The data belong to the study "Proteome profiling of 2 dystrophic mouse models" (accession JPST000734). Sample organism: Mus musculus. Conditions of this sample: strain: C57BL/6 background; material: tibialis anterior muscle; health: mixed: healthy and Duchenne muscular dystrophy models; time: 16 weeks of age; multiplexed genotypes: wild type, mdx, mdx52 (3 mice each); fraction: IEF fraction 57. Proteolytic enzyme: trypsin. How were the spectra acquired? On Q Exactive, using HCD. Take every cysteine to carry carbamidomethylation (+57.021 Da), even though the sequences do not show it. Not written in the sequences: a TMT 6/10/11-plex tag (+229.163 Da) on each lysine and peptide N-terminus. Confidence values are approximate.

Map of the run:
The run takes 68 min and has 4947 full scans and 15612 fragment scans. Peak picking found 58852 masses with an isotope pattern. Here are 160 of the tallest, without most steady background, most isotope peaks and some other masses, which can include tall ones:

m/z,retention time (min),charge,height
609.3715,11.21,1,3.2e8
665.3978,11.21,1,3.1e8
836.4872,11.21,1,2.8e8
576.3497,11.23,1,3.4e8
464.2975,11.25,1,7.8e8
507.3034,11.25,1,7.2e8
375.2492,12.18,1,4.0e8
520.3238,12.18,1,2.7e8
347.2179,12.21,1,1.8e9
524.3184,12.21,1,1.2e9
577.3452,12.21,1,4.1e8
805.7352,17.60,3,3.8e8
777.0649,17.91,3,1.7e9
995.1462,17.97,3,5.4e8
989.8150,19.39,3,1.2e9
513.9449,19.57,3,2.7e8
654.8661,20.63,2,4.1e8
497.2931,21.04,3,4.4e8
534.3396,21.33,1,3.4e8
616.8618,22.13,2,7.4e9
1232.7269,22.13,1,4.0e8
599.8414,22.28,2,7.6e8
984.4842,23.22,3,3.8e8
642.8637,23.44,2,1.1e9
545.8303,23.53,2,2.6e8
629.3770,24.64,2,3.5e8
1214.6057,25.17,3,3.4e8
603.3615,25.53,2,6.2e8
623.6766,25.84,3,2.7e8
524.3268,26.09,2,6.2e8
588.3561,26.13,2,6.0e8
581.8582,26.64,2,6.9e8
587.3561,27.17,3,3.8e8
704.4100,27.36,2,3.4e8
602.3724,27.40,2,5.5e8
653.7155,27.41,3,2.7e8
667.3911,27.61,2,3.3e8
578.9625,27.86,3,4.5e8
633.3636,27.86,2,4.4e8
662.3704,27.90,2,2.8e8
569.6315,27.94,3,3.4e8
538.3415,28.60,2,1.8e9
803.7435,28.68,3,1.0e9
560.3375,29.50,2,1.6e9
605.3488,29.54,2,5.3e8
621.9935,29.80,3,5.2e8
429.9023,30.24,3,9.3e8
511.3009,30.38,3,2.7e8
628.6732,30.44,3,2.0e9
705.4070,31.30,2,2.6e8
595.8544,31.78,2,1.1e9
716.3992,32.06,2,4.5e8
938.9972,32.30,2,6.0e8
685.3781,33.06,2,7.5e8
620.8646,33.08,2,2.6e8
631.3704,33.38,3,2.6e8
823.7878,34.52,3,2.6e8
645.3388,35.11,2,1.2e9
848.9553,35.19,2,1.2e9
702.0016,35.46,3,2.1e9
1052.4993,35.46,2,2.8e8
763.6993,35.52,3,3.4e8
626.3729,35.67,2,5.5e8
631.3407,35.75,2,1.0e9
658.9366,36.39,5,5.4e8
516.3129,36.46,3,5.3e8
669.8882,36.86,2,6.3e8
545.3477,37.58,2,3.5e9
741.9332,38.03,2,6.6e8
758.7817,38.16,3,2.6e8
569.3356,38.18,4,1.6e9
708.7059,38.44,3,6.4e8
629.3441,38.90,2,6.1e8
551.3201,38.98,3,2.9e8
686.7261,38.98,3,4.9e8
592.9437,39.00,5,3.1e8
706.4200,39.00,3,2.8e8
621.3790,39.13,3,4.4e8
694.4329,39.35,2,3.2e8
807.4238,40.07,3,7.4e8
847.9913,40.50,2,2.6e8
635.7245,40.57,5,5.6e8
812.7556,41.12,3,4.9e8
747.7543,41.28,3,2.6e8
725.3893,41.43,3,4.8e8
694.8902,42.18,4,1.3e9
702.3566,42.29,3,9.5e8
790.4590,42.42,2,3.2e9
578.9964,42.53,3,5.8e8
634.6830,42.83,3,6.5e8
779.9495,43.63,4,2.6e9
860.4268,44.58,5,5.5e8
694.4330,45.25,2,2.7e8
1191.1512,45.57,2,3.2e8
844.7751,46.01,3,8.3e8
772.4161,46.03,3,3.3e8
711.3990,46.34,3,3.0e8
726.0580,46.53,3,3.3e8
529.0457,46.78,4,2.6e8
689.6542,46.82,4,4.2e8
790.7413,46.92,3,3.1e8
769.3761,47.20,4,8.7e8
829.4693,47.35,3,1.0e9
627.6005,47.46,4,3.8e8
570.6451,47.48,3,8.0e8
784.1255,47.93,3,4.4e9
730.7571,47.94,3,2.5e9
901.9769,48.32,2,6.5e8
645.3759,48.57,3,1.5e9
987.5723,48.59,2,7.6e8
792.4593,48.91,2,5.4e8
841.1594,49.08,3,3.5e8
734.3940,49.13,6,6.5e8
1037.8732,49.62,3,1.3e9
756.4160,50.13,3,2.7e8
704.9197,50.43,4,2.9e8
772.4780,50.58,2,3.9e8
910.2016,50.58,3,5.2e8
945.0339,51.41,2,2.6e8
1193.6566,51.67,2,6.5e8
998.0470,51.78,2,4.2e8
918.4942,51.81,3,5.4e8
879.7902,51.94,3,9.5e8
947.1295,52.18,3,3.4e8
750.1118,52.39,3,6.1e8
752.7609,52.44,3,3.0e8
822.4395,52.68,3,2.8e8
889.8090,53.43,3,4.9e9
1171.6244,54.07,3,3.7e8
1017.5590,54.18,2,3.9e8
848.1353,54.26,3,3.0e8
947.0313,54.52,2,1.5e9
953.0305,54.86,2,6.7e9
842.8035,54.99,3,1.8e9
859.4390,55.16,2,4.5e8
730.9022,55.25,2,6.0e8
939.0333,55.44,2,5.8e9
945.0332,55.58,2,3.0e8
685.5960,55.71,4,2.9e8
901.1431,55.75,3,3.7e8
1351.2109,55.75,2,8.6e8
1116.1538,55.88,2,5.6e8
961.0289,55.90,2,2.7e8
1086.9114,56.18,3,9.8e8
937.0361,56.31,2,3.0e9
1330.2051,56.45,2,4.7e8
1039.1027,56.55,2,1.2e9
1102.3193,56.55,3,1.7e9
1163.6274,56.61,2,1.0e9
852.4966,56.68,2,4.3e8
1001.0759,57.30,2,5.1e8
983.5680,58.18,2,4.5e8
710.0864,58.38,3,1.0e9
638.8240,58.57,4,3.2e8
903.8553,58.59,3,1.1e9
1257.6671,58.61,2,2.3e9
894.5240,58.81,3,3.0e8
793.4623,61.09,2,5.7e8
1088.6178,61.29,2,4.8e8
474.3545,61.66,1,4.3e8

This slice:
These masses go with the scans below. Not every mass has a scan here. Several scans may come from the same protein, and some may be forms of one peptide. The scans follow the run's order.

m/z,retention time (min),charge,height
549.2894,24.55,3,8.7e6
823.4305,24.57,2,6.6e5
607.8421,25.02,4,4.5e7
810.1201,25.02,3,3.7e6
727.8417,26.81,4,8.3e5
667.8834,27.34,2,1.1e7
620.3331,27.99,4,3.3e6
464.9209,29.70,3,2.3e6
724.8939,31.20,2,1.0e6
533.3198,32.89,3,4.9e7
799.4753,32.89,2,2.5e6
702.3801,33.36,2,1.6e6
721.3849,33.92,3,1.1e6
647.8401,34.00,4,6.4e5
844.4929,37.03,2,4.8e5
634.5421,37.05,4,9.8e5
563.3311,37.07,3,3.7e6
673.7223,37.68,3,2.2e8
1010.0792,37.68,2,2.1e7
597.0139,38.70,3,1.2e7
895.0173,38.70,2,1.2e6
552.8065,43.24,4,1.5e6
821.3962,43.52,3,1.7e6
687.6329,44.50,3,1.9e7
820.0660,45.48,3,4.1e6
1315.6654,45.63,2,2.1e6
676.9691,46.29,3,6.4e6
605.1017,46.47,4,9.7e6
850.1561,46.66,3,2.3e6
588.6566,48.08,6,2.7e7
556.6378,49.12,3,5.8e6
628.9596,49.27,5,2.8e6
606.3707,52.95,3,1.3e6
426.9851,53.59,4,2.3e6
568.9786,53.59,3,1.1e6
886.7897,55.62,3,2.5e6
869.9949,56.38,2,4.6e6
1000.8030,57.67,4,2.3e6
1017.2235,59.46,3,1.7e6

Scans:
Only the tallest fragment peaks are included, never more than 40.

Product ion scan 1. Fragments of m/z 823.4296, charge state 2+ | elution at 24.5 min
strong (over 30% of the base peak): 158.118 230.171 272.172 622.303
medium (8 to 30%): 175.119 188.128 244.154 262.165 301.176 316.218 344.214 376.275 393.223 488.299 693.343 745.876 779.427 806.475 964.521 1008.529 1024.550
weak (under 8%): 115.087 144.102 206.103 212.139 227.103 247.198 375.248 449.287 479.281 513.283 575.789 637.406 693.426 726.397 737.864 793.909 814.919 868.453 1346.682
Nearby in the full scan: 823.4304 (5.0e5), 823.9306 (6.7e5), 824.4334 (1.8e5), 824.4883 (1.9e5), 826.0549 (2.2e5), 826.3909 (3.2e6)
Match: NYDAPEAVREPR
P(correct): 0.90
Source protein: 85/88 kDa calcium-independent phospholipase A2 (Pla2g6, P97819)
Fragment matches: 175.119 -> y1; 230.171 -> whole tag; 272.172 -> y2; 316.218 -> a1; 344.214 -> b1; 479.281 -> a2; 622.303 -> b3; 693.343 -> b4; 814.919 -> prec-NH3(2+); 1024.550 -> y9

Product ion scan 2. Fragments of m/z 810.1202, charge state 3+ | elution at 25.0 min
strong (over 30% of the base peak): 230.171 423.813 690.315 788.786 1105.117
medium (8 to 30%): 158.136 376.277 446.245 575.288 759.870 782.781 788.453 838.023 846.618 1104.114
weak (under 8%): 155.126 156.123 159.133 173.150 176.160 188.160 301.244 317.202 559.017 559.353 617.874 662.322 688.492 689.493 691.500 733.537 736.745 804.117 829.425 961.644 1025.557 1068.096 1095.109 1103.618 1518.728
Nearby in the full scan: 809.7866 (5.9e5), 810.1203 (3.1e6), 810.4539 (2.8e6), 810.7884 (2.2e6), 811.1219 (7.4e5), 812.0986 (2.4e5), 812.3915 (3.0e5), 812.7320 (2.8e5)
Match: SEEDM[Oxidation]KGSEDLKK
P(correct): 0.99
Source protein: Myoglobin (Mb, P04247)
Fragment matches: 230.171 -> whole tag; 317.202 -> b1; 376.277 -> y1; 423.813 -> y3(2+); 446.245 -> b2; 575.288 -> b3; 617.874 -> y7(2+); 662.322 -> a4; 690.315 -> b4; 733.537 -> y2; 788.786 -> prec-CH4SO(3+); 804.117 -> prec-H2O(3+); 846.618 -> y3; 961.644 -> y4; 1518.728 -> b10-CH4SO

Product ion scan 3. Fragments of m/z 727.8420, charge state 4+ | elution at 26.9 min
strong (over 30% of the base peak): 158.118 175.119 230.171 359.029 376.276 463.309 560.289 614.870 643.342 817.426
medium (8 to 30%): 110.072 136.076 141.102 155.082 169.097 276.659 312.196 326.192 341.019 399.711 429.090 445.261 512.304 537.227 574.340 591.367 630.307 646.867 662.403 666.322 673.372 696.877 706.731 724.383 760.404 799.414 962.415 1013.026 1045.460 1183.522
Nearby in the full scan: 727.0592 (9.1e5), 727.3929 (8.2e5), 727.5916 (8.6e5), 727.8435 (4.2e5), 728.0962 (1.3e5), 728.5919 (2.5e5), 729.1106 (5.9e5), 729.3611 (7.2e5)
Match: SQDLSGPASN[Deamidated]GGVSHTHSYEAQYER picked at isotope +1
P(correct): 0.90
Source protein: Ankyrin repeat domain-containing protein 13A (Ankrd13a, Q80UP5)
Fragment matches: 110.072 -> imm. H; 136.076 -> imm. Y; 175.119 -> y1; 230.171 -> whole tag; 445.261 -> b2; 560.289 -> b3; 666.322 -> y5; 673.372 -> b4; 760.404 -> b5; 799.414 -> b6-H2O; 817.426 -> b6; 1045.460 -> y8

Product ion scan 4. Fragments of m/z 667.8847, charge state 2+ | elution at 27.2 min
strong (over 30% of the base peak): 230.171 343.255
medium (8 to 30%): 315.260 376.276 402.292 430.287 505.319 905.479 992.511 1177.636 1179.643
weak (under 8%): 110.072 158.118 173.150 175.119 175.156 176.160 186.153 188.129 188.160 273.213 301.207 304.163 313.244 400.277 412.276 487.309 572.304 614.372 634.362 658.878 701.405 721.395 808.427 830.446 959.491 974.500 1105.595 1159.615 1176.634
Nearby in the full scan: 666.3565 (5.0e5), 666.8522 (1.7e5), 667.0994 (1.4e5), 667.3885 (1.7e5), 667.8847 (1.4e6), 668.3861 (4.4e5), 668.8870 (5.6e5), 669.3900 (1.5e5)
Match: LSPSSEEK
P(correct): 0.99
Source protein: DnaJ homolog subfamily B member 2 (Dnajb2, Q9QYI5)
Fragment matches: 230.171 -> whole tag; 315.260 -> a1; 343.255 -> b1; 376.276 -> y1; 402.292 -> a2; 412.276 -> b2-H2O; 430.287 -> b2; 487.309 -> y2-H2O; 505.319 -> y2; 614.372 -> b4; 634.362 -> y3; 658.878 -> prec-H2O(2+); 701.405 -> b5; 721.395 -> y4; 808.427 -> y5; 830.446 -> b6; 905.479 -> y6; 959.491 -> b7; 974.500 -> y7-H2O; 992.511 -> y7

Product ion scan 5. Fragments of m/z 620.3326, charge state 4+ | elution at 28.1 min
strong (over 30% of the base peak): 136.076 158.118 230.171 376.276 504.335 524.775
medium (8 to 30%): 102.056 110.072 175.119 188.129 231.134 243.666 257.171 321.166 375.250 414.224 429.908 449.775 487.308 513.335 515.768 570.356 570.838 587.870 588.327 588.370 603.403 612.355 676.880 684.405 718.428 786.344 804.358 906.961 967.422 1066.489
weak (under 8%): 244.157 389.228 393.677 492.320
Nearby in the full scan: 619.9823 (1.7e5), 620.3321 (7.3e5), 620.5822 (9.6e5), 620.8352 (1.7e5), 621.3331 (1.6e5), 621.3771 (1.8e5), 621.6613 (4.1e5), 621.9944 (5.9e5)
Match: RRGDALIEM[Oxidation]ESEQDVQK
P(correct): 0.90
Source protein: G-rich sequence factor 1 (Grsf1, Q8C5Q4)
Fragment matches: 102.056 -> imm. E; 230.171 -> whole tag; 244.157 -> y2-NH3(2+); 376.276 -> y1; 429.908 -> b9(3+); 449.775 -> b6(2+); 487.308 -> y2-NH3; 504.335 -> y2; 570.838 -> b8(2+); 603.403 -> y3; 718.428 -> y4

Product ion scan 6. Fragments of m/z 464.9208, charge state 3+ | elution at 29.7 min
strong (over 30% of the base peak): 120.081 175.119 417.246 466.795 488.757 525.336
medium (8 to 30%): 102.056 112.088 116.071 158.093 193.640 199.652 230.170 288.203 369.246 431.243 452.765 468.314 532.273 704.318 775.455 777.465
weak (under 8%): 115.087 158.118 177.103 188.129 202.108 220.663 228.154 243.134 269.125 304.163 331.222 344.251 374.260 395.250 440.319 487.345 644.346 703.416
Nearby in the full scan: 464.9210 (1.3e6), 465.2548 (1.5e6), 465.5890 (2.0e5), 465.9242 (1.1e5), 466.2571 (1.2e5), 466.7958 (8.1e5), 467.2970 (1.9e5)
Match: RVGFGN[Deamidated]DLER
P(correct): 0.98
Source protein: Myomesin-3 (Myom3, A2ABU4)
Fragment matches: 102.056 -> imm. E; 112.088 -> imm. R-NH3; 120.081 -> imm. F; 158.093 -> y1-NH3; 175.119 -> y1; 193.640 -> b1(2+); 230.170 -> whole tag; 243.134 -> int(LE); 304.163 -> y2; 417.246 -> y3; 431.243 -> b6(2+); 468.314 -> b2-NH3; 488.757 -> b7(2+); 525.336 -> b3-NH3; 532.273 -> y4; 704.318 -> y6

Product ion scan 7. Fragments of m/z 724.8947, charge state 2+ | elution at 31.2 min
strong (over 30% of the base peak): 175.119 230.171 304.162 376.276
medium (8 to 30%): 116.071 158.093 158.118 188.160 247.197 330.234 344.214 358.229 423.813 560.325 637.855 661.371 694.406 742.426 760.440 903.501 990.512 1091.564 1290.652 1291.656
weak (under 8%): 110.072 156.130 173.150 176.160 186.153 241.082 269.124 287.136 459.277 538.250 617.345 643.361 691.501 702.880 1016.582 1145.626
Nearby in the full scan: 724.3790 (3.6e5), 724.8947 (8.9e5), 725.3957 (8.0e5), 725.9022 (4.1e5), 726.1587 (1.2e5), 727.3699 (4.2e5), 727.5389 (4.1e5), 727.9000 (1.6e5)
Match: QTTTVE[Methyl]LEER
P(correct): 0.90
Source protein: Myomesin-3 (Myom3, A2ABU4)
Fragment matches: 158.093 -> y1-NH3; 175.119 -> y1; 230.171 -> whole tag; 287.136 -> y2-NH3; 304.162 -> y2; 330.234 -> a1; 358.229 -> b1; 459.277 -> b2; 560.325 -> b3; 643.361 -> b4-H2O; 661.371 -> b4; 742.426 -> b5-H2O; 760.440 -> b5; 903.501 -> b6; 990.512 -> y8; 1016.582 -> b7; 1091.564 -> y9; 1145.626 -> b8

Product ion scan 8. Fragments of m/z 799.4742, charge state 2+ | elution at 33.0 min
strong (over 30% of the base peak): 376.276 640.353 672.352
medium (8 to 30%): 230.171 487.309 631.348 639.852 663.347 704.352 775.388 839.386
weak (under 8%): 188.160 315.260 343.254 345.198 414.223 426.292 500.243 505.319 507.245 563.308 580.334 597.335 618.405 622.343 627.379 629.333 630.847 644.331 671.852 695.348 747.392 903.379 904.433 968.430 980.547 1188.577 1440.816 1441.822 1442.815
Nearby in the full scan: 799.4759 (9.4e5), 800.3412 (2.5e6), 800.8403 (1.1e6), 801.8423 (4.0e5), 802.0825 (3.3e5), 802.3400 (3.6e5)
Match: DYKDLEK
P(correct): 0.95
Source protein: Mitochondrial transcription rescue factor 1 (Mtres1, Q9CQF4)
Fragment matches: 230.171 -> whole tag; 345.198 -> b1; 376.276 -> y1; 487.309 -> y2-H2O; 505.319 -> y2; 618.405 -> y3; 627.379 -> y6(2+); 980.547 -> b4

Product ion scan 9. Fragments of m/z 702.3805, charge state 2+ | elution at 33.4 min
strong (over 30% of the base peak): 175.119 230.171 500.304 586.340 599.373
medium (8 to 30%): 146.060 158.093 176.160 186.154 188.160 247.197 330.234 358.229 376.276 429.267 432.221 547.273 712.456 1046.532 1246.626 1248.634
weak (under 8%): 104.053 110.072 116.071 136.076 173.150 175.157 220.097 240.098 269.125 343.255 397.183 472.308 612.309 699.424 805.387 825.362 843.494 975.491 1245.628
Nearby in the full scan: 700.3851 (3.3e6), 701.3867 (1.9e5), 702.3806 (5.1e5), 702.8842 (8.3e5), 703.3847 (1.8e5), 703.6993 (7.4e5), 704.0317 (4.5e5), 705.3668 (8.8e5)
Match: QAAVLMEQER
P(correct): 0.99
Source protein: Splicing factor 3B subunit 2 (Sf3b2, Q3UJB0)
Fragment matches: 104.053 -> imm. M; 158.093 -> y1-NH3; 175.119 -> y1; 230.171 -> whole tag; 330.234 -> a1; 358.229 -> b1; 429.267 -> b2; 432.221 -> y3; 472.308 -> a3; 500.304 -> b3; 599.373 -> b4; 712.456 -> b5; 805.387 -> y6; 843.494 -> b6; 975.491 -> y8; 1046.532 -> y9

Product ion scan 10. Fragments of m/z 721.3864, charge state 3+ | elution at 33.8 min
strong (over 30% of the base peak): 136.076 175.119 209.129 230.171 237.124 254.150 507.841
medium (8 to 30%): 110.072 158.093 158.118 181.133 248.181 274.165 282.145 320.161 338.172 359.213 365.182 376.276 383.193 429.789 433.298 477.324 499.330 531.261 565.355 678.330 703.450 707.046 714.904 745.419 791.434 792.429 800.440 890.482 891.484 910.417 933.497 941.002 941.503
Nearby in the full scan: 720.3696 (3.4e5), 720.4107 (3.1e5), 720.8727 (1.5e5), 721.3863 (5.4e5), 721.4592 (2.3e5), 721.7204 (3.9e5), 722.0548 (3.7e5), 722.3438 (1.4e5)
Match: no reliable match

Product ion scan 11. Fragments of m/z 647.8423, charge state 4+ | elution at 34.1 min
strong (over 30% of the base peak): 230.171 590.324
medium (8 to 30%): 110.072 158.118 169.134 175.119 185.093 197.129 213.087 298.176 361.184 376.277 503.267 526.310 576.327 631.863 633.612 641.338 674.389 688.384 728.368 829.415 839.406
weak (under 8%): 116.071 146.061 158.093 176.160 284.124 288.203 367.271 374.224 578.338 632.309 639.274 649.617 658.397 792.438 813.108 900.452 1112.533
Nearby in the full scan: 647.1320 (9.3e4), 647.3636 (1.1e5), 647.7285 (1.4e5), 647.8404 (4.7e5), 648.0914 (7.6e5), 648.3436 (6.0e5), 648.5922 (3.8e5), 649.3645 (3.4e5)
Match: GSEEW[Trp->Kynurenin]KPVTPDATSDTHLR
P(correct): 0.90
Source protein: Myomesin-3 (Myom3, A2ABU4)
Fragment matches: 110.072 -> imm. H; 158.093 -> y1-NH3; 175.119 -> y1; 230.171 -> whole tag; 284.124 -> int(PDA); 288.203 -> y2; 298.176 -> int(PVT); 374.224 -> b2; 503.267 -> b3; 526.310 -> y4; 590.324 -> b6(2+); 632.309 -> b4; 641.338 -> y5; 688.384 -> b8(2+); 728.368 -> y6; 829.415 -> y7; 900.452 -> y8; 1112.533 -> y10

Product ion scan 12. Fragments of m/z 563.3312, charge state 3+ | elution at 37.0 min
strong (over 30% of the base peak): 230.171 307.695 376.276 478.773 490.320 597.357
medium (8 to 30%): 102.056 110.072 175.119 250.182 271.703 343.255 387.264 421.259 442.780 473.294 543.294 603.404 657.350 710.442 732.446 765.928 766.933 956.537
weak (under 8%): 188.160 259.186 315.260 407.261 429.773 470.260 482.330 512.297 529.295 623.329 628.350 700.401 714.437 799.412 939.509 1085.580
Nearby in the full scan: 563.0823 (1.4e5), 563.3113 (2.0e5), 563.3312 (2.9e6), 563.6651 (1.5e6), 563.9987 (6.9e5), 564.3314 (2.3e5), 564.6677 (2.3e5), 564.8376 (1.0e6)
Match: IRDLNDEINK
P(correct): 0.99
Source protein: Pre-mRNA-splicing factor ISY1 homolog (Isy1, Q69ZQ2)
Fragment matches: 102.056 -> imm. E; 230.171 -> whole tag; 250.182 -> b2(2+); 307.695 -> b3(2+); 315.260 -> a1; 343.255 -> b1; 376.276 -> y1; 421.259 -> b5(2+); 470.260 -> b6-NH3(2+); 473.294 -> y2-NH3; 478.773 -> b6(2+); 482.330 -> b2-NH3; 490.320 -> y2; 529.295 -> y7-NH3(2+); 543.294 -> b7(2+); 597.357 -> b3-NH3; 603.404 -> y3; 710.442 -> b4-NH3; 714.437 -> y4-H2O; 732.446 -> y4; 939.509 -> b6-NH3; 956.537 -> b6; 1085.580 -> b7

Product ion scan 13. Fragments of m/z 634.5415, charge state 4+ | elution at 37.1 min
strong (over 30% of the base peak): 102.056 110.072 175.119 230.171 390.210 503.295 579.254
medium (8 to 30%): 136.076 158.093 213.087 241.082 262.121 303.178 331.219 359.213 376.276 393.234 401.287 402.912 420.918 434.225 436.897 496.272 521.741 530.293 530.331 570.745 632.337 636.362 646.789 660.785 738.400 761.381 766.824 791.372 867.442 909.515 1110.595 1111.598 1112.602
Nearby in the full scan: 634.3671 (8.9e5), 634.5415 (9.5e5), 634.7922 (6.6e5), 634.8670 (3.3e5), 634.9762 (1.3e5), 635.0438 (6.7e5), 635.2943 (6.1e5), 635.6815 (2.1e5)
Match: YHTCHNDYPDLEEELSQR
P(correct): 0.99
Source protein: Transmembrane protein 87B (Tmem87b, Q8BKU8)
Fragment matches: 102.056 -> imm. E; 110.072 -> imm. H; 136.076 -> imm. Y; 158.093 -> y1-NH3; 175.119 -> y1; 213.087 -> int(PD); 230.171 -> whole tag; 303.178 -> y2; 390.210 -> y3; 393.234 -> b1; 503.295 -> y4; 521.741 -> b6(2+); 530.293 -> b2; 570.745 -> b7-NH3(2+); 579.254 -> b7(2+); 632.337 -> y5; 660.785 -> b8(2+); 761.381 -> y6; 766.824 -> b10(2+); 791.372 -> b4
Likely also present: EHIEELLR [z=2] - 401.287 -> y3; 496.272 -> b2; 530.331 -> y4; 738.400 -> b4; 867.442 -> b5; 909.515 -> y7

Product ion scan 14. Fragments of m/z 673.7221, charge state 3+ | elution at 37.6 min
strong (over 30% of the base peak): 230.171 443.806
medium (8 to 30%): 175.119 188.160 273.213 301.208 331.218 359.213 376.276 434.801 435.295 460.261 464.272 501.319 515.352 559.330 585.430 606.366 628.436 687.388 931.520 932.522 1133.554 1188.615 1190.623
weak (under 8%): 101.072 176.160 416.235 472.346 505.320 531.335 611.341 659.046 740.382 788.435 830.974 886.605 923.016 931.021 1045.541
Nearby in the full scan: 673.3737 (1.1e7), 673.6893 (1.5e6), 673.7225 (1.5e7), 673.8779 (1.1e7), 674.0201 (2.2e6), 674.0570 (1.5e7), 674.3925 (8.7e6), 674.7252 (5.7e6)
Match: ETVQTTEDQILKR
P(correct): 0.99
Source protein: Vinculin (Vcl, Q64727)
Fragment matches: 101.072 -> imm. Q; 175.119 -> y1; 230.171 -> whole tag; 331.218 -> a1; 359.213 -> b1; 435.295 -> y5-NH3(2+); 443.806 -> y5(2+); 460.261 -> b2; 501.319 -> y6(2+); 515.352 -> y2-NH3; 531.335 -> a3; 559.330 -> b3; 628.436 -> y3-NH3; 687.388 -> b4; 788.435 -> b5; 830.974 -> y12(2+); 886.605 -> y5; 923.016 -> b12(2+); 1133.554 -> b8
Likely also present: AYFETEK [z=2] - 376.276 -> y1; 464.272 -> b2; 505.320 -> y2; 606.366 -> y3; 611.341 -> b3; 740.382 -> b4; 1045.541 -> y6

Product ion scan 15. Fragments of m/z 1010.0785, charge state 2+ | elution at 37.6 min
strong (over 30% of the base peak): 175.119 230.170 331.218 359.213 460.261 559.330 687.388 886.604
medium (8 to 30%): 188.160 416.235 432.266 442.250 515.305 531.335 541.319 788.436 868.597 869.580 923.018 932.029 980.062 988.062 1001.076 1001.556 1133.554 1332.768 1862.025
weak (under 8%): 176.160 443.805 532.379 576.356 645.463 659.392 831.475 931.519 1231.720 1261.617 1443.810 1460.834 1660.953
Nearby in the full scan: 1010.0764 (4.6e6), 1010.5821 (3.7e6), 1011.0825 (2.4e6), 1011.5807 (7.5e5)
Same neutral mass as scan 14, in a different charge state and at about the same time. The peaks in common include scan 14's b2, b3, b4, b5, b8, b12(2+), y1 and y5.
Match: ETVQTTEDQILKR
P(correct): 0.99
Source protein: Vinculin (Vcl, Q64727)
Fragment matches: 175.119 -> y1; 230.170 -> whole tag; 331.218 -> a1; 359.213 -> b1; 432.266 -> a2; 442.250 -> b2-H2O; 460.261 -> b2; 531.335 -> a3; 532.379 -> y2; 541.319 -> b3-H2O; 559.330 -> b3; 645.463 -> y3; 659.392 -> a4; 687.388 -> b4; 788.436 -> b5; 869.580 -> y5-NH3; 886.604 -> y5; 923.018 -> b12(2+); 1001.076 -> prec-H2O(2+); 1133.554 -> b8; 1231.720 -> y8; 1261.617 -> b9; 1332.768 -> y9; 1443.810 -> y10-NH3; 1460.834 -> y10; 1660.953 -> y12

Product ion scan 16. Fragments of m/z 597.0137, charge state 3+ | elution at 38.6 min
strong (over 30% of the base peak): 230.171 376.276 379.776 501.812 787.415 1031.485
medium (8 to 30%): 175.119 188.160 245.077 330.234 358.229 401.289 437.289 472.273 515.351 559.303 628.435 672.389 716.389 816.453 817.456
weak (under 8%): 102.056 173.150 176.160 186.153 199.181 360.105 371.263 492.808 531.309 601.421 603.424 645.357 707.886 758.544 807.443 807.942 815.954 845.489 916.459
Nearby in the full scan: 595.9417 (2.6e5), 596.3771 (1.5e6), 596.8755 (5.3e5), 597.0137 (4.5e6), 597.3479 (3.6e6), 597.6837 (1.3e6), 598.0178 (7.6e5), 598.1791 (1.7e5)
Match: QNSLDEDLIRK
P(correct): 0.99
Source protein: Ubiquitin-like modifier-activating enzyme 1 (Uba1, Q02053)
Fragment matches: 102.056 -> imm. E; 230.171 -> whole tag; 245.077 -> int(DE); 330.234 -> a1; 358.229 -> b1; 360.105 -> int(DED); 371.263 -> y4-NH3(2+); 376.276 -> y1; 379.776 -> y4(2+); 437.289 -> y5(2+); 472.273 -> b2; 492.808 -> y6-H2O(2+); 501.812 -> y6(2+); 515.351 -> y2-NH3; 531.309 -> a3; 559.303 -> b3; 628.435 -> y3-NH3; 672.389 -> b4; 707.886 -> y10-NH3(2+); 758.544 -> y4; 787.415 -> b5; 916.459 -> b6; 1031.485 -> b7

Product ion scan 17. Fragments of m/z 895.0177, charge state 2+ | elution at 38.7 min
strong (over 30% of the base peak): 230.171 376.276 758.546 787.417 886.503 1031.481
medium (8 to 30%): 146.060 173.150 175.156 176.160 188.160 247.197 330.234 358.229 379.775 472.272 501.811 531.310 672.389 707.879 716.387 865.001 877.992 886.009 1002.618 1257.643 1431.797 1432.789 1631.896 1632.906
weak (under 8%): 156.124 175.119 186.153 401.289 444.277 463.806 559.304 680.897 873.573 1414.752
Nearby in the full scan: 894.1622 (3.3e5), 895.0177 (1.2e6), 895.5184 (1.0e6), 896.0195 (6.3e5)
Same neutral mass as scan 16, in a different charge state and at about the same time. The peaks in common include scan 16's b2, b3, b4, b5, b7, y1, y4 and y6(2+).
Match: QNSLDEDLIRK
P(correct): 0.99
Source protein: Ubiquitin-like modifier-activating enzyme 1 (Uba1, Q02053)
Fragment matches: 230.171 -> whole tag; 330.234 -> a1; 358.229 -> b1; 376.276 -> y1; 444.277 -> a2; 472.272 -> b2; 501.811 -> y6(2+); 531.310 -> a3; 559.304 -> b3; 672.389 -> b4; 758.546 -> y4; 787.417 -> b5; 873.573 -> y5; 886.009 -> prec-H2O(2+); 886.503 -> prec-NH3(2+); 1002.618 -> y6; 1031.481 -> b7; 1257.643 -> b9; 1431.797 -> y10; 1432.789 -> y10 iso1

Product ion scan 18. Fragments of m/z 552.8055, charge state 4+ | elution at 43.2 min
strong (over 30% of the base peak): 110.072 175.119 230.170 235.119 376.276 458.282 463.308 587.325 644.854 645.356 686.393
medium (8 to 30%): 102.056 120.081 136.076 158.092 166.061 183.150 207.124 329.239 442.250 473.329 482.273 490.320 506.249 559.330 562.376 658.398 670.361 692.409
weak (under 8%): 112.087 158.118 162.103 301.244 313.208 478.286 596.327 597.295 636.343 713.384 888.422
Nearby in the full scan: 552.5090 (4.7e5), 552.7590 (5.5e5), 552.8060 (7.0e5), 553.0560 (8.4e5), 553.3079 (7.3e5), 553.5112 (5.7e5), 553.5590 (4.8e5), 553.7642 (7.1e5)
Match: VEEVPHPLDRDYQLLR
P(correct): 0.99
Source protein: Protein mono-ADP-ribosyltransferase PARP3 (Parp3, Q3ULW8)
Fragment matches: 102.056 -> imm. E; 110.072 -> imm. H; 112.087 -> imm. R-NH3; 136.076 -> imm. Y; 158.092 -> y1-NH3; 175.119 -> y1; 207.124 -> int(PH-CO); 230.170 -> whole tag; 235.119 -> int(PH); 301.244 -> a1; 329.239 -> b1; 458.282 -> b2; 482.273 -> y7(2+); 559.330 -> a3; 587.325 -> b3; 596.327 -> y9(2+); 597.295 -> int(PLDRD); 636.343 -> y10-NH3(2+); 644.854 -> y10(2+); 645.356 -> y10(2+) iso1; 658.398 -> a4; 686.393 -> b4; 692.409 -> y5; 713.384 -> y11(2+)

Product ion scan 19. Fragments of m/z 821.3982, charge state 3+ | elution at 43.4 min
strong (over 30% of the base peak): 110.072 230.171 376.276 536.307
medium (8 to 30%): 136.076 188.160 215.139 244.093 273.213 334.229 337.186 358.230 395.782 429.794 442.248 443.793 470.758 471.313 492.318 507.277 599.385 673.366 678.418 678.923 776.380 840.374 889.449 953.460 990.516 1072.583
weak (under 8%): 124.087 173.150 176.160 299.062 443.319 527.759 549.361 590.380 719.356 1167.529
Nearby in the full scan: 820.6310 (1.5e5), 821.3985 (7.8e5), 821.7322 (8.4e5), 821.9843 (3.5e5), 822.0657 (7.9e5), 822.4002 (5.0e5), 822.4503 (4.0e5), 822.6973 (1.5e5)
Match: SW[Trp->Kynurenin]M[Oxidation]EGLTLQDYSEHCK
P(correct): 0.85
Source protein: 26S proteasome non-ATPase regulatory subunit 14 (Psmd14, O35593)
Fragment matches: 110.072 -> imm. H; 136.076 -> imm. Y; 215.139 -> int(LT); 230.171 -> whole tag; 244.093 -> int(QD); 337.186 -> y3(2+); 376.276 -> y1; 507.277 -> b2; 536.307 -> y2; 673.366 -> y3; 719.356 -> b4-CH4SO; 776.380 -> b5-CH4SO; 840.374 -> b5; 889.449 -> y5; 953.460 -> b6; 990.516 -> b7-CH4SO; 1167.529 -> y7

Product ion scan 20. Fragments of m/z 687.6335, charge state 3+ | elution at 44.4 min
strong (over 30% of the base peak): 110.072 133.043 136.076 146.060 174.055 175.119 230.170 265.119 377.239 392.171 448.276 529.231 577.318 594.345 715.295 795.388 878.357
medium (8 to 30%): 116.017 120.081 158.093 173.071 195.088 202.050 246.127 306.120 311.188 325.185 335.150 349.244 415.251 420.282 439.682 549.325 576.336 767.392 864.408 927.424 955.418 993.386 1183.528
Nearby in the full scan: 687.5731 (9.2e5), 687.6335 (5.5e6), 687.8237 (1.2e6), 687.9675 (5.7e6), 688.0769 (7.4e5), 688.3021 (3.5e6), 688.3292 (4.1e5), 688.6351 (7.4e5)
Match: FAEW[Dioxidation]CLDYGEHGCR
P(correct): 0.90
Source protein: Glutathione S-transferase LANCL1 (Lancl1, O89112)
Fragment matches: 110.072 -> imm. H; 120.081 -> imm. F; 133.043 -> imm. C(cam); 136.076 -> imm. Y; 158.093 -> y1-NH3; 175.119 -> y1; 195.088 -> int(HG); 230.170 -> whole tag; 265.119 -> y4(2+); 335.150 -> y2; 349.244 -> a1; 377.239 -> b1; 392.171 -> y3; 420.282 -> a2; 439.682 -> y7(2+); 448.276 -> b2; 529.231 -> y4; 549.325 -> a3; 577.318 -> b3; 715.295 -> y6; 767.392 -> a4; 795.388 -> b4; 878.357 -> y7; 927.424 -> a5; 955.418 -> b5; 993.386 -> y8; 1183.528 -> b7

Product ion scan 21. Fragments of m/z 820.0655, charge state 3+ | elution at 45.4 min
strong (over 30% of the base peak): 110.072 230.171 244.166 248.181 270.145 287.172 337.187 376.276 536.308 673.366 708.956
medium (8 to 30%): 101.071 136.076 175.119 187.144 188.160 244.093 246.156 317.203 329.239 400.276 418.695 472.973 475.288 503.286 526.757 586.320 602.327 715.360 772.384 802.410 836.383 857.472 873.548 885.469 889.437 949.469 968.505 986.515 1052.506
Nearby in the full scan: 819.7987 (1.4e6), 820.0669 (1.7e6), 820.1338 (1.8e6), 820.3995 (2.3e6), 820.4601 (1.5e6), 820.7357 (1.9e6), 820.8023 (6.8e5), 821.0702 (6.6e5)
Relative to scan 19, this peptide measures about 4.00 Da lighter. Recurring here: that scan's y1, y2, y3, y3(2+) and y5. Moved by the same mass: scan 19's b2 to 503.286, b5 to 836.383, b6 to 949.469.
Match: SWM[Oxidation]EGLTLQDYSEHCK
P(correct): 0.99
Source protein: 26S proteasome non-ATPase regulatory subunit 14 (Psmd14, O35593)
Fragment matches: 101.071 -> imm. Q; 110.072 -> imm. H; 136.076 -> imm. Y; 230.171 -> whole tag; 244.093 -> int(QD); 317.203 -> b1; 337.187 -> y3(2+); 376.276 -> y1; 475.288 -> a2; 503.286 -> b2; 526.757 -> y6(2+); 536.308 -> y2; 586.320 -> b3-CH4SO; 673.366 -> y3; 715.360 -> b4-CH4SO; 772.384 -> b5-CH4SO; 802.410 -> y4; 836.383 -> b5; 885.469 -> b6-CH4SO; 889.437 -> y5; 949.469 -> b6; 986.515 -> b7-CH4SO; 1052.506 -> y6

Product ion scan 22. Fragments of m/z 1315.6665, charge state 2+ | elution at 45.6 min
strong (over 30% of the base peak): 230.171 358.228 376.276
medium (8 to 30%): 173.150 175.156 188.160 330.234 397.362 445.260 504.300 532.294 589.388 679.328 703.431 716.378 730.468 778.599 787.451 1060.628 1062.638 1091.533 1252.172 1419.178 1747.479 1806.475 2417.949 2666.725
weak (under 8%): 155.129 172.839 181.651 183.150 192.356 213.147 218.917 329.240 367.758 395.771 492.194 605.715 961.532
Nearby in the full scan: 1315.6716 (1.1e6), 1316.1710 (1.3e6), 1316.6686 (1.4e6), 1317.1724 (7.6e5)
Match: QSSM[Oxidation]TVM[Oxidation]EAQESPLFNNVK
P(correct): 0.90
Source protein: Vacuolar protein-sorting-associated protein 25 (Vps25, Q9CQ80)
Fragment matches: 230.171 -> whole tag; 330.234 -> a1; 358.228 -> b1; 376.276 -> y1; 445.260 -> b2; 504.300 -> a3; 532.294 -> b3; 589.388 -> y3; 679.328 -> b4; 703.431 -> y4; 716.378 -> b5-CH4SO; 1060.628 -> y7

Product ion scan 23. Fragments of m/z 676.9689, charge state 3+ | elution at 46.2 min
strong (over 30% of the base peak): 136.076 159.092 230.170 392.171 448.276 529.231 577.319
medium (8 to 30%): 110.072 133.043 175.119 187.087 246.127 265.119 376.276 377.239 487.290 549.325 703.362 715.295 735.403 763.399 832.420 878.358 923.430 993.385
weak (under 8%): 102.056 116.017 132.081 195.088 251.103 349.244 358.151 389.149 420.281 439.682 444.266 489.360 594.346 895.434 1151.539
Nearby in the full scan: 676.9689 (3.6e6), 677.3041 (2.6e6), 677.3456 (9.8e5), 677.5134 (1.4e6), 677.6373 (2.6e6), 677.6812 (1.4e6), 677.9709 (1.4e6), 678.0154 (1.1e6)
Relative to scan 20, this peptide measures about 31.99 Da lighter. The peaks in common include scan 20's y1, y3, y4, y4(2+), y6, y7, y7(2+) and y8. Shifted by that mass: scan 20's b4 to 763.399, b5 to 923.430, b7 to 1151.539.
Match: FAEWCLDYGEHGCR
P(correct): 0.99
Source protein: Glutathione S-transferase LANCL1 (Lancl1, O89112)
Fragment matches: 102.056 -> imm. E; 110.072 -> imm. H; 133.043 -> imm. C(cam); 136.076 -> imm. Y; 159.092 -> imm. W; 175.119 -> y1; 195.088 -> int(HG); 230.170 -> whole tag; 265.119 -> y4(2+); 349.244 -> a1; 358.151 -> y6(2+); 377.239 -> b1; 389.149 -> int(CLD); 392.171 -> y3; 420.281 -> a2; 439.682 -> y7(2+); 448.276 -> b2; 529.231 -> y4; 549.325 -> a3; 577.319 -> b3; 715.295 -> y6; 735.403 -> a4; 763.399 -> b4; 878.358 -> y7; 895.434 -> a5; 923.430 -> b5; 993.385 -> y8; 1151.539 -> b7

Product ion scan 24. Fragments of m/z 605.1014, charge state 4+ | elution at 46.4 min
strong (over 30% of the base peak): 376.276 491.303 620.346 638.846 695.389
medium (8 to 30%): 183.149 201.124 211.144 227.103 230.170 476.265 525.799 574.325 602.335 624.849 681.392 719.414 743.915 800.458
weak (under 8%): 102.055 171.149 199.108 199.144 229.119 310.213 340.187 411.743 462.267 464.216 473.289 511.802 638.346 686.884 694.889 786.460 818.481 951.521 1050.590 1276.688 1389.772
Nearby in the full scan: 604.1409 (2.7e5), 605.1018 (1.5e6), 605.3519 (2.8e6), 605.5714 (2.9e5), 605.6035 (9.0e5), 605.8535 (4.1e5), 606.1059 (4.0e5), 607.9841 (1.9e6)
Match: GHRIEEVPELPLVVEDK
P(correct): 0.99
Source protein: Large ribosomal subunit protein uL4 (Rpl4, Q9D8E6)
Fragment matches: 102.055 -> imm. E; 171.149 -> int(VV-CO); 183.149 -> int(LP-CO); 199.108 -> int(PE-CO); 199.144 -> int(VV); 201.124 -> int(EV-CO); 211.144 -> int(LP); 227.103 -> int(PE); 229.119 -> int(EV); 230.170 -> whole tag; 310.213 -> int(PLV); 340.187 -> int(PEL); 376.276 -> y1; 411.743 -> b5(2+); 473.289 -> y2-H2O; 476.265 -> b6(2+); 491.303 -> y2; 525.799 -> b7(2+); 574.325 -> b8(2+); 602.335 -> y3-H2O; 620.346 -> y3; 638.846 -> b9(2+); 695.389 -> b10(2+); 719.414 -> y4; 743.915 -> b11(2+); 800.458 -> b12(2+); 818.481 -> y5; 951.521 -> b6; 1050.590 -> b7; 1276.688 -> b9; 1389.772 -> b10

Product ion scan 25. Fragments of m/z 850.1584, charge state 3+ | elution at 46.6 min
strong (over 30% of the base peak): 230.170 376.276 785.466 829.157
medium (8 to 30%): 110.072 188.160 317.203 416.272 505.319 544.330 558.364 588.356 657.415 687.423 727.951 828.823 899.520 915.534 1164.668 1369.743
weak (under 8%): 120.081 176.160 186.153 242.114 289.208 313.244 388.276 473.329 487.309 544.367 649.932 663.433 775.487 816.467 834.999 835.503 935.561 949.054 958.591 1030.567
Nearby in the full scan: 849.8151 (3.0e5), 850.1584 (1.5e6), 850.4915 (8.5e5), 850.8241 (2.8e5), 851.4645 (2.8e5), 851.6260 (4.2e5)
Match: SVQITKPLEDVEVM[Oxidation]EK
P(correct): 0.99
Source protein: non-specific serine/threonine protein kinase (Obscn, J9JIB2)
Fragment matches: 230.170 -> whole tag; 289.208 -> a1; 317.203 -> b1; 376.276 -> y1; 388.276 -> a2; 416.272 -> b2; 487.309 -> y2-H2O; 505.319 -> y2; 544.330 -> b3; 558.364 -> b6(2+); 588.356 -> y3-CH4SO; 657.415 -> b4; 663.433 -> b8(2+); 687.423 -> y4-CH4SO; 727.951 -> b9(2+); 785.466 -> b10(2+); 816.467 -> y5-CH4SO; 828.823 -> prec-CH4SO(3+); 829.157 -> prec-CH4SO(3+) iso1; 834.999 -> b11(2+); 835.503 -> b11(2+) iso1; 899.520 -> b12(2+); 915.534 -> y6-CH4SO; 949.054 -> b13(2+); 1030.567 -> y7-CH4SO; 1369.743 -> y10-CH4SO

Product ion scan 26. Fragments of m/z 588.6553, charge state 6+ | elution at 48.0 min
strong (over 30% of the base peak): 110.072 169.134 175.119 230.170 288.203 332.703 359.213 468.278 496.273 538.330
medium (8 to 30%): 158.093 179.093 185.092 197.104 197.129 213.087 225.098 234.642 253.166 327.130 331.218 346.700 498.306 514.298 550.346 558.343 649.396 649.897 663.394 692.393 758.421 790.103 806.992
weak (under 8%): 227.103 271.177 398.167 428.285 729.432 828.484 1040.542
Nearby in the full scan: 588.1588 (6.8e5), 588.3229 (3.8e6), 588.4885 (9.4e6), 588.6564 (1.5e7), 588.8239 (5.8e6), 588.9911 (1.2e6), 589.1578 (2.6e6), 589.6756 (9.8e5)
Match: EHPVIESHPDNALEDLRLDKPFPELR picked at isotope +2
P(correct): 0.75
Competing matches: EHPVIESHPDN[Deamidated]ALEDLRLDKPFPELR picked at isotope +1, 0.15
The extra dalton could be deamidation or an isotope peak.
Source protein: NEDD8-activating enzyme E1 regulatory subunit (Nae1, Q8VBW6)
Fragment matches (first sequence): 110.072 -> imm. H; 158.093 -> y1-NH3; 169.134 -> int(PV-CO); 175.119 -> y1; 185.092 -> int(PD-CO); 197.104 -> int(SH-CO); 197.129 -> int(PV); 213.087 -> int(PD); 225.098 -> int(SH); 227.103 -> int(PE); 230.170 -> whole tag; 271.177 -> y2-NH3; 288.203 -> y2; 327.130 -> int(PDN); 331.218 -> a1; 346.700 -> b4(2+); 359.213 -> b1; 398.167 -> int(PDNA); 468.278 -> a2; 496.273 -> b2; 498.306 -> int(DLRL); 514.298 -> y4; 538.330 -> y11(3+); 558.343 -> y7(2+); 663.394 -> y9-H2O(2+); 692.393 -> b4; 758.421 -> y6; 806.992 -> y11(2+)

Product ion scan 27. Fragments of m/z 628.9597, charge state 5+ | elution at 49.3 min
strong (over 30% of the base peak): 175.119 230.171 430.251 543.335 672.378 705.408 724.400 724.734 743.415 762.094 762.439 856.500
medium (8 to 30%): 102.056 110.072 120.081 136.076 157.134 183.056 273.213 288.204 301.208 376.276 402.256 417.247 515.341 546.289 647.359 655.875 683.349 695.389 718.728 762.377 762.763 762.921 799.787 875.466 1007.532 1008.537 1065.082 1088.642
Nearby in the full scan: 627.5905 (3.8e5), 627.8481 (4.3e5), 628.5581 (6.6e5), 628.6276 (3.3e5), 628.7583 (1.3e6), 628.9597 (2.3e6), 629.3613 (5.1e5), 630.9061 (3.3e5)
Match: AELEALLSSKDDVGKNVHELER picked at isotope +1
P(correct): 0.99
Source protein: Myosin-14 (Myh14, Q6URW6)
Fragment matches: 102.056 -> imm. E; 110.072 -> imm. H; 175.119 -> y1; 230.171 -> whole tag; 273.213 -> a1; 301.208 -> b1; 402.256 -> a2; 417.247 -> y3; 430.251 -> b2; 515.341 -> a3; 543.335 -> b3; 546.289 -> y4; 647.359 -> y9-NH3(2+); 655.875 -> y9(2+); 672.378 -> b4; 683.349 -> y5; 695.389 -> y14(3+); 705.408 -> y10(2+); 724.400 -> y15(3+); 724.734 -> y15(3+) iso1; 743.415 -> b5; 762.094 -> y16(3+); 762.921 -> y11(2+); 799.787 -> y17(3+); 856.500 -> b6

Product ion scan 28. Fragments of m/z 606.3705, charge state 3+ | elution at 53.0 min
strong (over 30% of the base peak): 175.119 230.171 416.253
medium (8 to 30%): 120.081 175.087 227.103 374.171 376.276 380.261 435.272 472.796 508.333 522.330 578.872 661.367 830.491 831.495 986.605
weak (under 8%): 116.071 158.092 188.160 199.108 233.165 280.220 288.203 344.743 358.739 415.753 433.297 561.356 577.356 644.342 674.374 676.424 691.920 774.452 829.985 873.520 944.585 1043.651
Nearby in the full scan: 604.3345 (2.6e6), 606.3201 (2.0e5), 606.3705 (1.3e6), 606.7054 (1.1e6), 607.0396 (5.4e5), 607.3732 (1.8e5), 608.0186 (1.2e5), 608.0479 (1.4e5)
Match: KEDLVLPEFLR
P(correct): 0.99
Source protein: Regulator of G-protein signaling 12 (Rgs12, Q8CGE9)
Fragment matches: 120.081 -> imm. F; 158.092 -> y1-NH3; 175.119 -> y1; 199.108 -> int(PE-CO); 227.103 -> int(PE); 230.171 -> whole tag; 288.203 -> y2; 358.739 -> b2(2+); 374.171 -> int(PEF); 416.253 -> b3(2+); 435.272 -> y3; 472.796 -> b4(2+); 522.330 -> b5(2+); 578.872 -> b6(2+); 644.342 -> y5-NH3; 661.367 -> y5; 691.920 -> b8(2+); 774.452 -> y6; 831.495 -> b3; 873.520 -> y7; 944.585 -> b4; 986.605 -> y8; 1043.651 -> b5

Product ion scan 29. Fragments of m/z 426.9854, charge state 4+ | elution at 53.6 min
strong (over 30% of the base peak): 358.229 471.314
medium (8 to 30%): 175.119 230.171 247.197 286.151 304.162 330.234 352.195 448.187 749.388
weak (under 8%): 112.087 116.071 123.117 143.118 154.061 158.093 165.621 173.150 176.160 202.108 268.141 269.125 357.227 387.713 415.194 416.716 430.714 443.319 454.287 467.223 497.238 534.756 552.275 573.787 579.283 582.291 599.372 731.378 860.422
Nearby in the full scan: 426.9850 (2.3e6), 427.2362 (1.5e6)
Match: QLAGILQAPLEER and a calcium ion in place of two protons (+37.947 Da), position not fixed by the fragments
P(correct): 0.90
Source protein: Vacuolar protein-sorting-associated protein 36 (Vps36, Q91XD6)
Fragment matches: 112.087 -> imm. R-NH3; 158.093 -> y1-NH3; 175.119 -> y1; 230.171 -> whole tag; 286.151 -> y2-H2O; 304.162 -> y2; 330.234 -> a1; 358.229 -> b1; 443.319 -> a2; 454.287 -> b2-NH3; 471.314 -> b2; 497.238 -> y8(2+); 582.291 -> y10(2+); 599.372 -> b4

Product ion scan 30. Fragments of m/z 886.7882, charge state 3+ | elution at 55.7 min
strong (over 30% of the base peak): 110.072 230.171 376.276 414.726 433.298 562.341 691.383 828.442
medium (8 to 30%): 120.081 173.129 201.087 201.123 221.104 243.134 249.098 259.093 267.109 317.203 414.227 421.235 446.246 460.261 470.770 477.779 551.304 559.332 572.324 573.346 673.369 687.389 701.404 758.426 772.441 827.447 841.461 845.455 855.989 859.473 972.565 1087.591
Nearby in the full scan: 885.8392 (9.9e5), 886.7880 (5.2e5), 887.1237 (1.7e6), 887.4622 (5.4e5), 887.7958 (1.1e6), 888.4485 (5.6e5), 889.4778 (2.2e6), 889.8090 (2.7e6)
Match: SELQATLEEAEASLEHEEGK
P(correct): 0.75
Fragment matches: 110.072 -> imm. H; 173.129 -> int(SL-CO); 201.087 -> int(EA); 201.123 -> int(SL); 230.171 -> whole tag; 243.134 -> int(EL); 249.098 -> int(EH-H2O); 259.093 -> int(EE); 267.109 -> int(EH); 317.203 -> b1; 376.276 -> y1; 414.726 -> y5(2+); 433.298 -> y2; 446.246 -> b2; 559.332 -> b3; 562.341 -> y3; 673.369 -> y4-H2O; 687.389 -> b4; 691.383 -> y4; 758.426 -> b5; 828.442 -> y5; 841.461 -> b6-H2O; 859.473 -> b6; 972.565 -> b7

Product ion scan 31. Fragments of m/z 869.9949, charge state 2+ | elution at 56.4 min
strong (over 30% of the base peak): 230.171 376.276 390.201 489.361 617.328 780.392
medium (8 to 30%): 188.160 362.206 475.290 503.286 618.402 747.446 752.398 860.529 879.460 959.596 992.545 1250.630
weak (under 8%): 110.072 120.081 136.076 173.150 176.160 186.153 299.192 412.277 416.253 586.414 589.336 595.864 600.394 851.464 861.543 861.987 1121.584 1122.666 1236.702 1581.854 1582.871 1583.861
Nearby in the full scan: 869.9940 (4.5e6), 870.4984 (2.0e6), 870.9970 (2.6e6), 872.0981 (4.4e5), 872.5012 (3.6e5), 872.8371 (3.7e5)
Match: CLNYVLEELK
P(correct): 0.99
Source protein: Proline dehydrogenase 1, mitochondrial (Prodh, Q9WU79)
Fragment matches: 136.076 -> imm. Y; 230.171 -> whole tag; 362.206 -> a1; 376.276 -> y1; 390.201 -> b1; 475.290 -> a2; 489.361 -> y2; 503.286 -> b2; 589.336 -> a3; 600.394 -> y3-H2O; 617.328 -> b3; 618.402 -> y3; 747.446 -> y4; 752.398 -> a4; 780.392 -> b4; 851.464 -> a5; 860.529 -> y5; 879.460 -> b5; 959.596 -> y6; 992.545 -> b6; 1121.584 -> b7; 1122.666 -> y7; 1236.702 -> y8; 1250.630 -> b8

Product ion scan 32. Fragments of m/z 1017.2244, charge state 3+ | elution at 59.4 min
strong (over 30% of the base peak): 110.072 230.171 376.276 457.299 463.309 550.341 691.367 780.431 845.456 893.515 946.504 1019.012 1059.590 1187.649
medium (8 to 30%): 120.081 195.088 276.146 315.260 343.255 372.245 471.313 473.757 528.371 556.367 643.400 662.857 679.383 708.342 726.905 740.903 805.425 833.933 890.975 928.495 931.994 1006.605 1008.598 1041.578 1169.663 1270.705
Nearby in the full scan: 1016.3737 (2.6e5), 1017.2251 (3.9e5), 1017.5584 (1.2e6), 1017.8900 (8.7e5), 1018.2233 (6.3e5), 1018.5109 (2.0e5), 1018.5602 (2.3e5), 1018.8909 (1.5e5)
Match: LNVSSDTIQHGVEGLTYLLTESSK
P(correct): 0.99
Source protein: COMM domain-containing protein 2 (Commd2, Q8BXC6)
Fragment matches: 110.072 -> imm. H; 195.088 -> int(HG); 230.171 -> whole tag; 315.260 -> a1; 343.255 -> b1; 376.276 -> y1; 457.299 -> b2; 463.309 -> y2; 528.371 -> a3; 550.341 -> y3; 556.367 -> b3; 643.400 -> b4; 662.857 -> b10(2+); 679.383 -> y4; 691.367 -> b11(2+); 740.903 -> b12(2+); 780.431 -> y5; 805.425 -> b13(2+); 833.933 -> b14(2+); 845.456 -> b6; 893.515 -> y6; 928.495 -> b7-H2O; 946.504 -> b7; 1006.605 -> y7; 1041.578 -> b8-H2O; 1059.590 -> b8; 1169.663 -> y8; 1187.649 -> b9; 1270.705 -> y9

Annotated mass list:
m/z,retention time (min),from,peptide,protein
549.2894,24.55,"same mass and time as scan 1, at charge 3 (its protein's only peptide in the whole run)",NYDAPEAVREPR,Pla2g6 (rests on one peptide)
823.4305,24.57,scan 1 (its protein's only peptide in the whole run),NYDAPEAVREPR,Pla2g6 (rests on one peptide)
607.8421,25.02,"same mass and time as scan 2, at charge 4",SEEDM[Oxidation]KGSEDLKK,Mb
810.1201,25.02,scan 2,SEEDM[Oxidation]KGSEDLKK,Mb
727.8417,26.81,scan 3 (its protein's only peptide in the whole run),SQDLSGPASN[Deamidated]GGVSHTHSYEAQYER picked at isotope +1,Ankrd13a (rests on one peptide)
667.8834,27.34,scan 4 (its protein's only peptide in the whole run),LSPSSEEK,Dnajb2 (rests on one peptide)
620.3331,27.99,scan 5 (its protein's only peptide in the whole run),RRGDALIEM[Oxidation]ESEQDVQK,Grsf1 (rests on one peptide)
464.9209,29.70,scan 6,RVGFGN[Deamidated]DLER,Myom3
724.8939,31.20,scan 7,QTTTVE[Methyl]LEER,Myom3
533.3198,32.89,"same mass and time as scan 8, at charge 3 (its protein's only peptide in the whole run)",DYKDLEK,Mtres1 (rests on one peptide)
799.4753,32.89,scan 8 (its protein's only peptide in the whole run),DYKDLEK,Mtres1 (rests on one peptide)
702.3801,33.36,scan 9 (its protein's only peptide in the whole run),QAAVLMEQER,Sf3b2 (rests on one peptide)
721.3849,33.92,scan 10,unknown,-
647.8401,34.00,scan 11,GSEEW[Trp->Kynurenin]KPVTPDATSDTHLR,Myom3
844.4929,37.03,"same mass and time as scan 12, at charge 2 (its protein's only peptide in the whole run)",IRDLNDEINK,Isy1 (rests on one peptide)
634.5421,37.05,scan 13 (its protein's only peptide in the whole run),YHTCHNDYPDLEEELSQR,Tmem87b (rests on one peptide)
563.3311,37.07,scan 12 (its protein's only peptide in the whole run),IRDLNDEINK,Isy1 (rests on one peptide)
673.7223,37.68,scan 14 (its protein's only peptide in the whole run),ETVQTTEDQILKR,Vcl (rests on one peptide)
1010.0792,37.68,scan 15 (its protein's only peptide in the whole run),ETVQTTEDQILKR,Vcl (rests on one peptide)
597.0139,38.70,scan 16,QNSLDEDLIRK,Uba1
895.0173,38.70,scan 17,QNSLDEDLIRK,Uba1
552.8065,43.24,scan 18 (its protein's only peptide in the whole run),VEEVPHPLDRDYQLLR,Parp3 (rests on one peptide)
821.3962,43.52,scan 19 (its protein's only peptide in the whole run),SW[Trp->Kynurenin]M[Oxidation]EGLTLQDYSEHCK,Psmd14 (rests on one peptide)
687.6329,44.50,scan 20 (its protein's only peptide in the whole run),FAEW[Dioxidation]CLDYGEHGCR,Lancl1 (rests on one peptide)
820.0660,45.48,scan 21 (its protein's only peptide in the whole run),SWM[Oxidation]EGLTLQDYSEHCK,Psmd14 (rests on one peptide)
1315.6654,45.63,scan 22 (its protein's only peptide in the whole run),QSSM[Oxidation]TVM[Oxidation]EAQESPLFNNVK,Vps25 (rests on one peptide)
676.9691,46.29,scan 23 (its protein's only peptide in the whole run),FAEWCLDYGEHGCR,Lancl1 (rests on one peptide)
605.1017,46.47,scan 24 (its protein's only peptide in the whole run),GHRIEEVPELPLVVEDK,Rpl4 (rests on one peptide)
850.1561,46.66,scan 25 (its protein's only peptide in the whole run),SVQITKPLEDVEVM[Oxidation]EK,Obscn (rests on one peptide)
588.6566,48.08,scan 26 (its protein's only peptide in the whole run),EHPVIESHPDNALEDLRLDKPFPELR picked at isotope +2 (uncertain),Nae1 (rests on one peptide)
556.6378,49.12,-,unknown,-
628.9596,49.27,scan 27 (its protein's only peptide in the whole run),AELEALLSSKDDVGKNVHELER picked at isotope +1,Myh14 (rests on one peptide)
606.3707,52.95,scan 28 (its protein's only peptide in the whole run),KEDLVLPEFLR,Rgs12 (rests on one peptide)
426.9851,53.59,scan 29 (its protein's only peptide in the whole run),"QLAGILQAPLEER and a calcium ion in place of two protons (+37.947 Da), position not fixed by the fragments",Vps36 (rests on one peptide)
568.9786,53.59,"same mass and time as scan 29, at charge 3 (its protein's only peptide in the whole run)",QLAGILQAPLEER with a calcium ion in place of two protons (+37.947 Da) (unlocalised),Vps36 (rests on one peptide)
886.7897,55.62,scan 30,SELQATLEEAEASLEHEEGK (uncertain),-
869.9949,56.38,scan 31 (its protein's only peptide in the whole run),CLNYVLEELK,Prodh (rests on one peptide)
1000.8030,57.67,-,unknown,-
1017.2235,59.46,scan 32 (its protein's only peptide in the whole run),LNVSSDTIQHGVEGLTYLLTESSK,Commd2 (rests on one peptide)

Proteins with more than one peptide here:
- Scans 6, 7 and 11: 3 peptides of Myomesin-3 (Myom3, A2ABU4). These scans cover residues 88-97, 101-110 and 846-864 of its 1439 residues.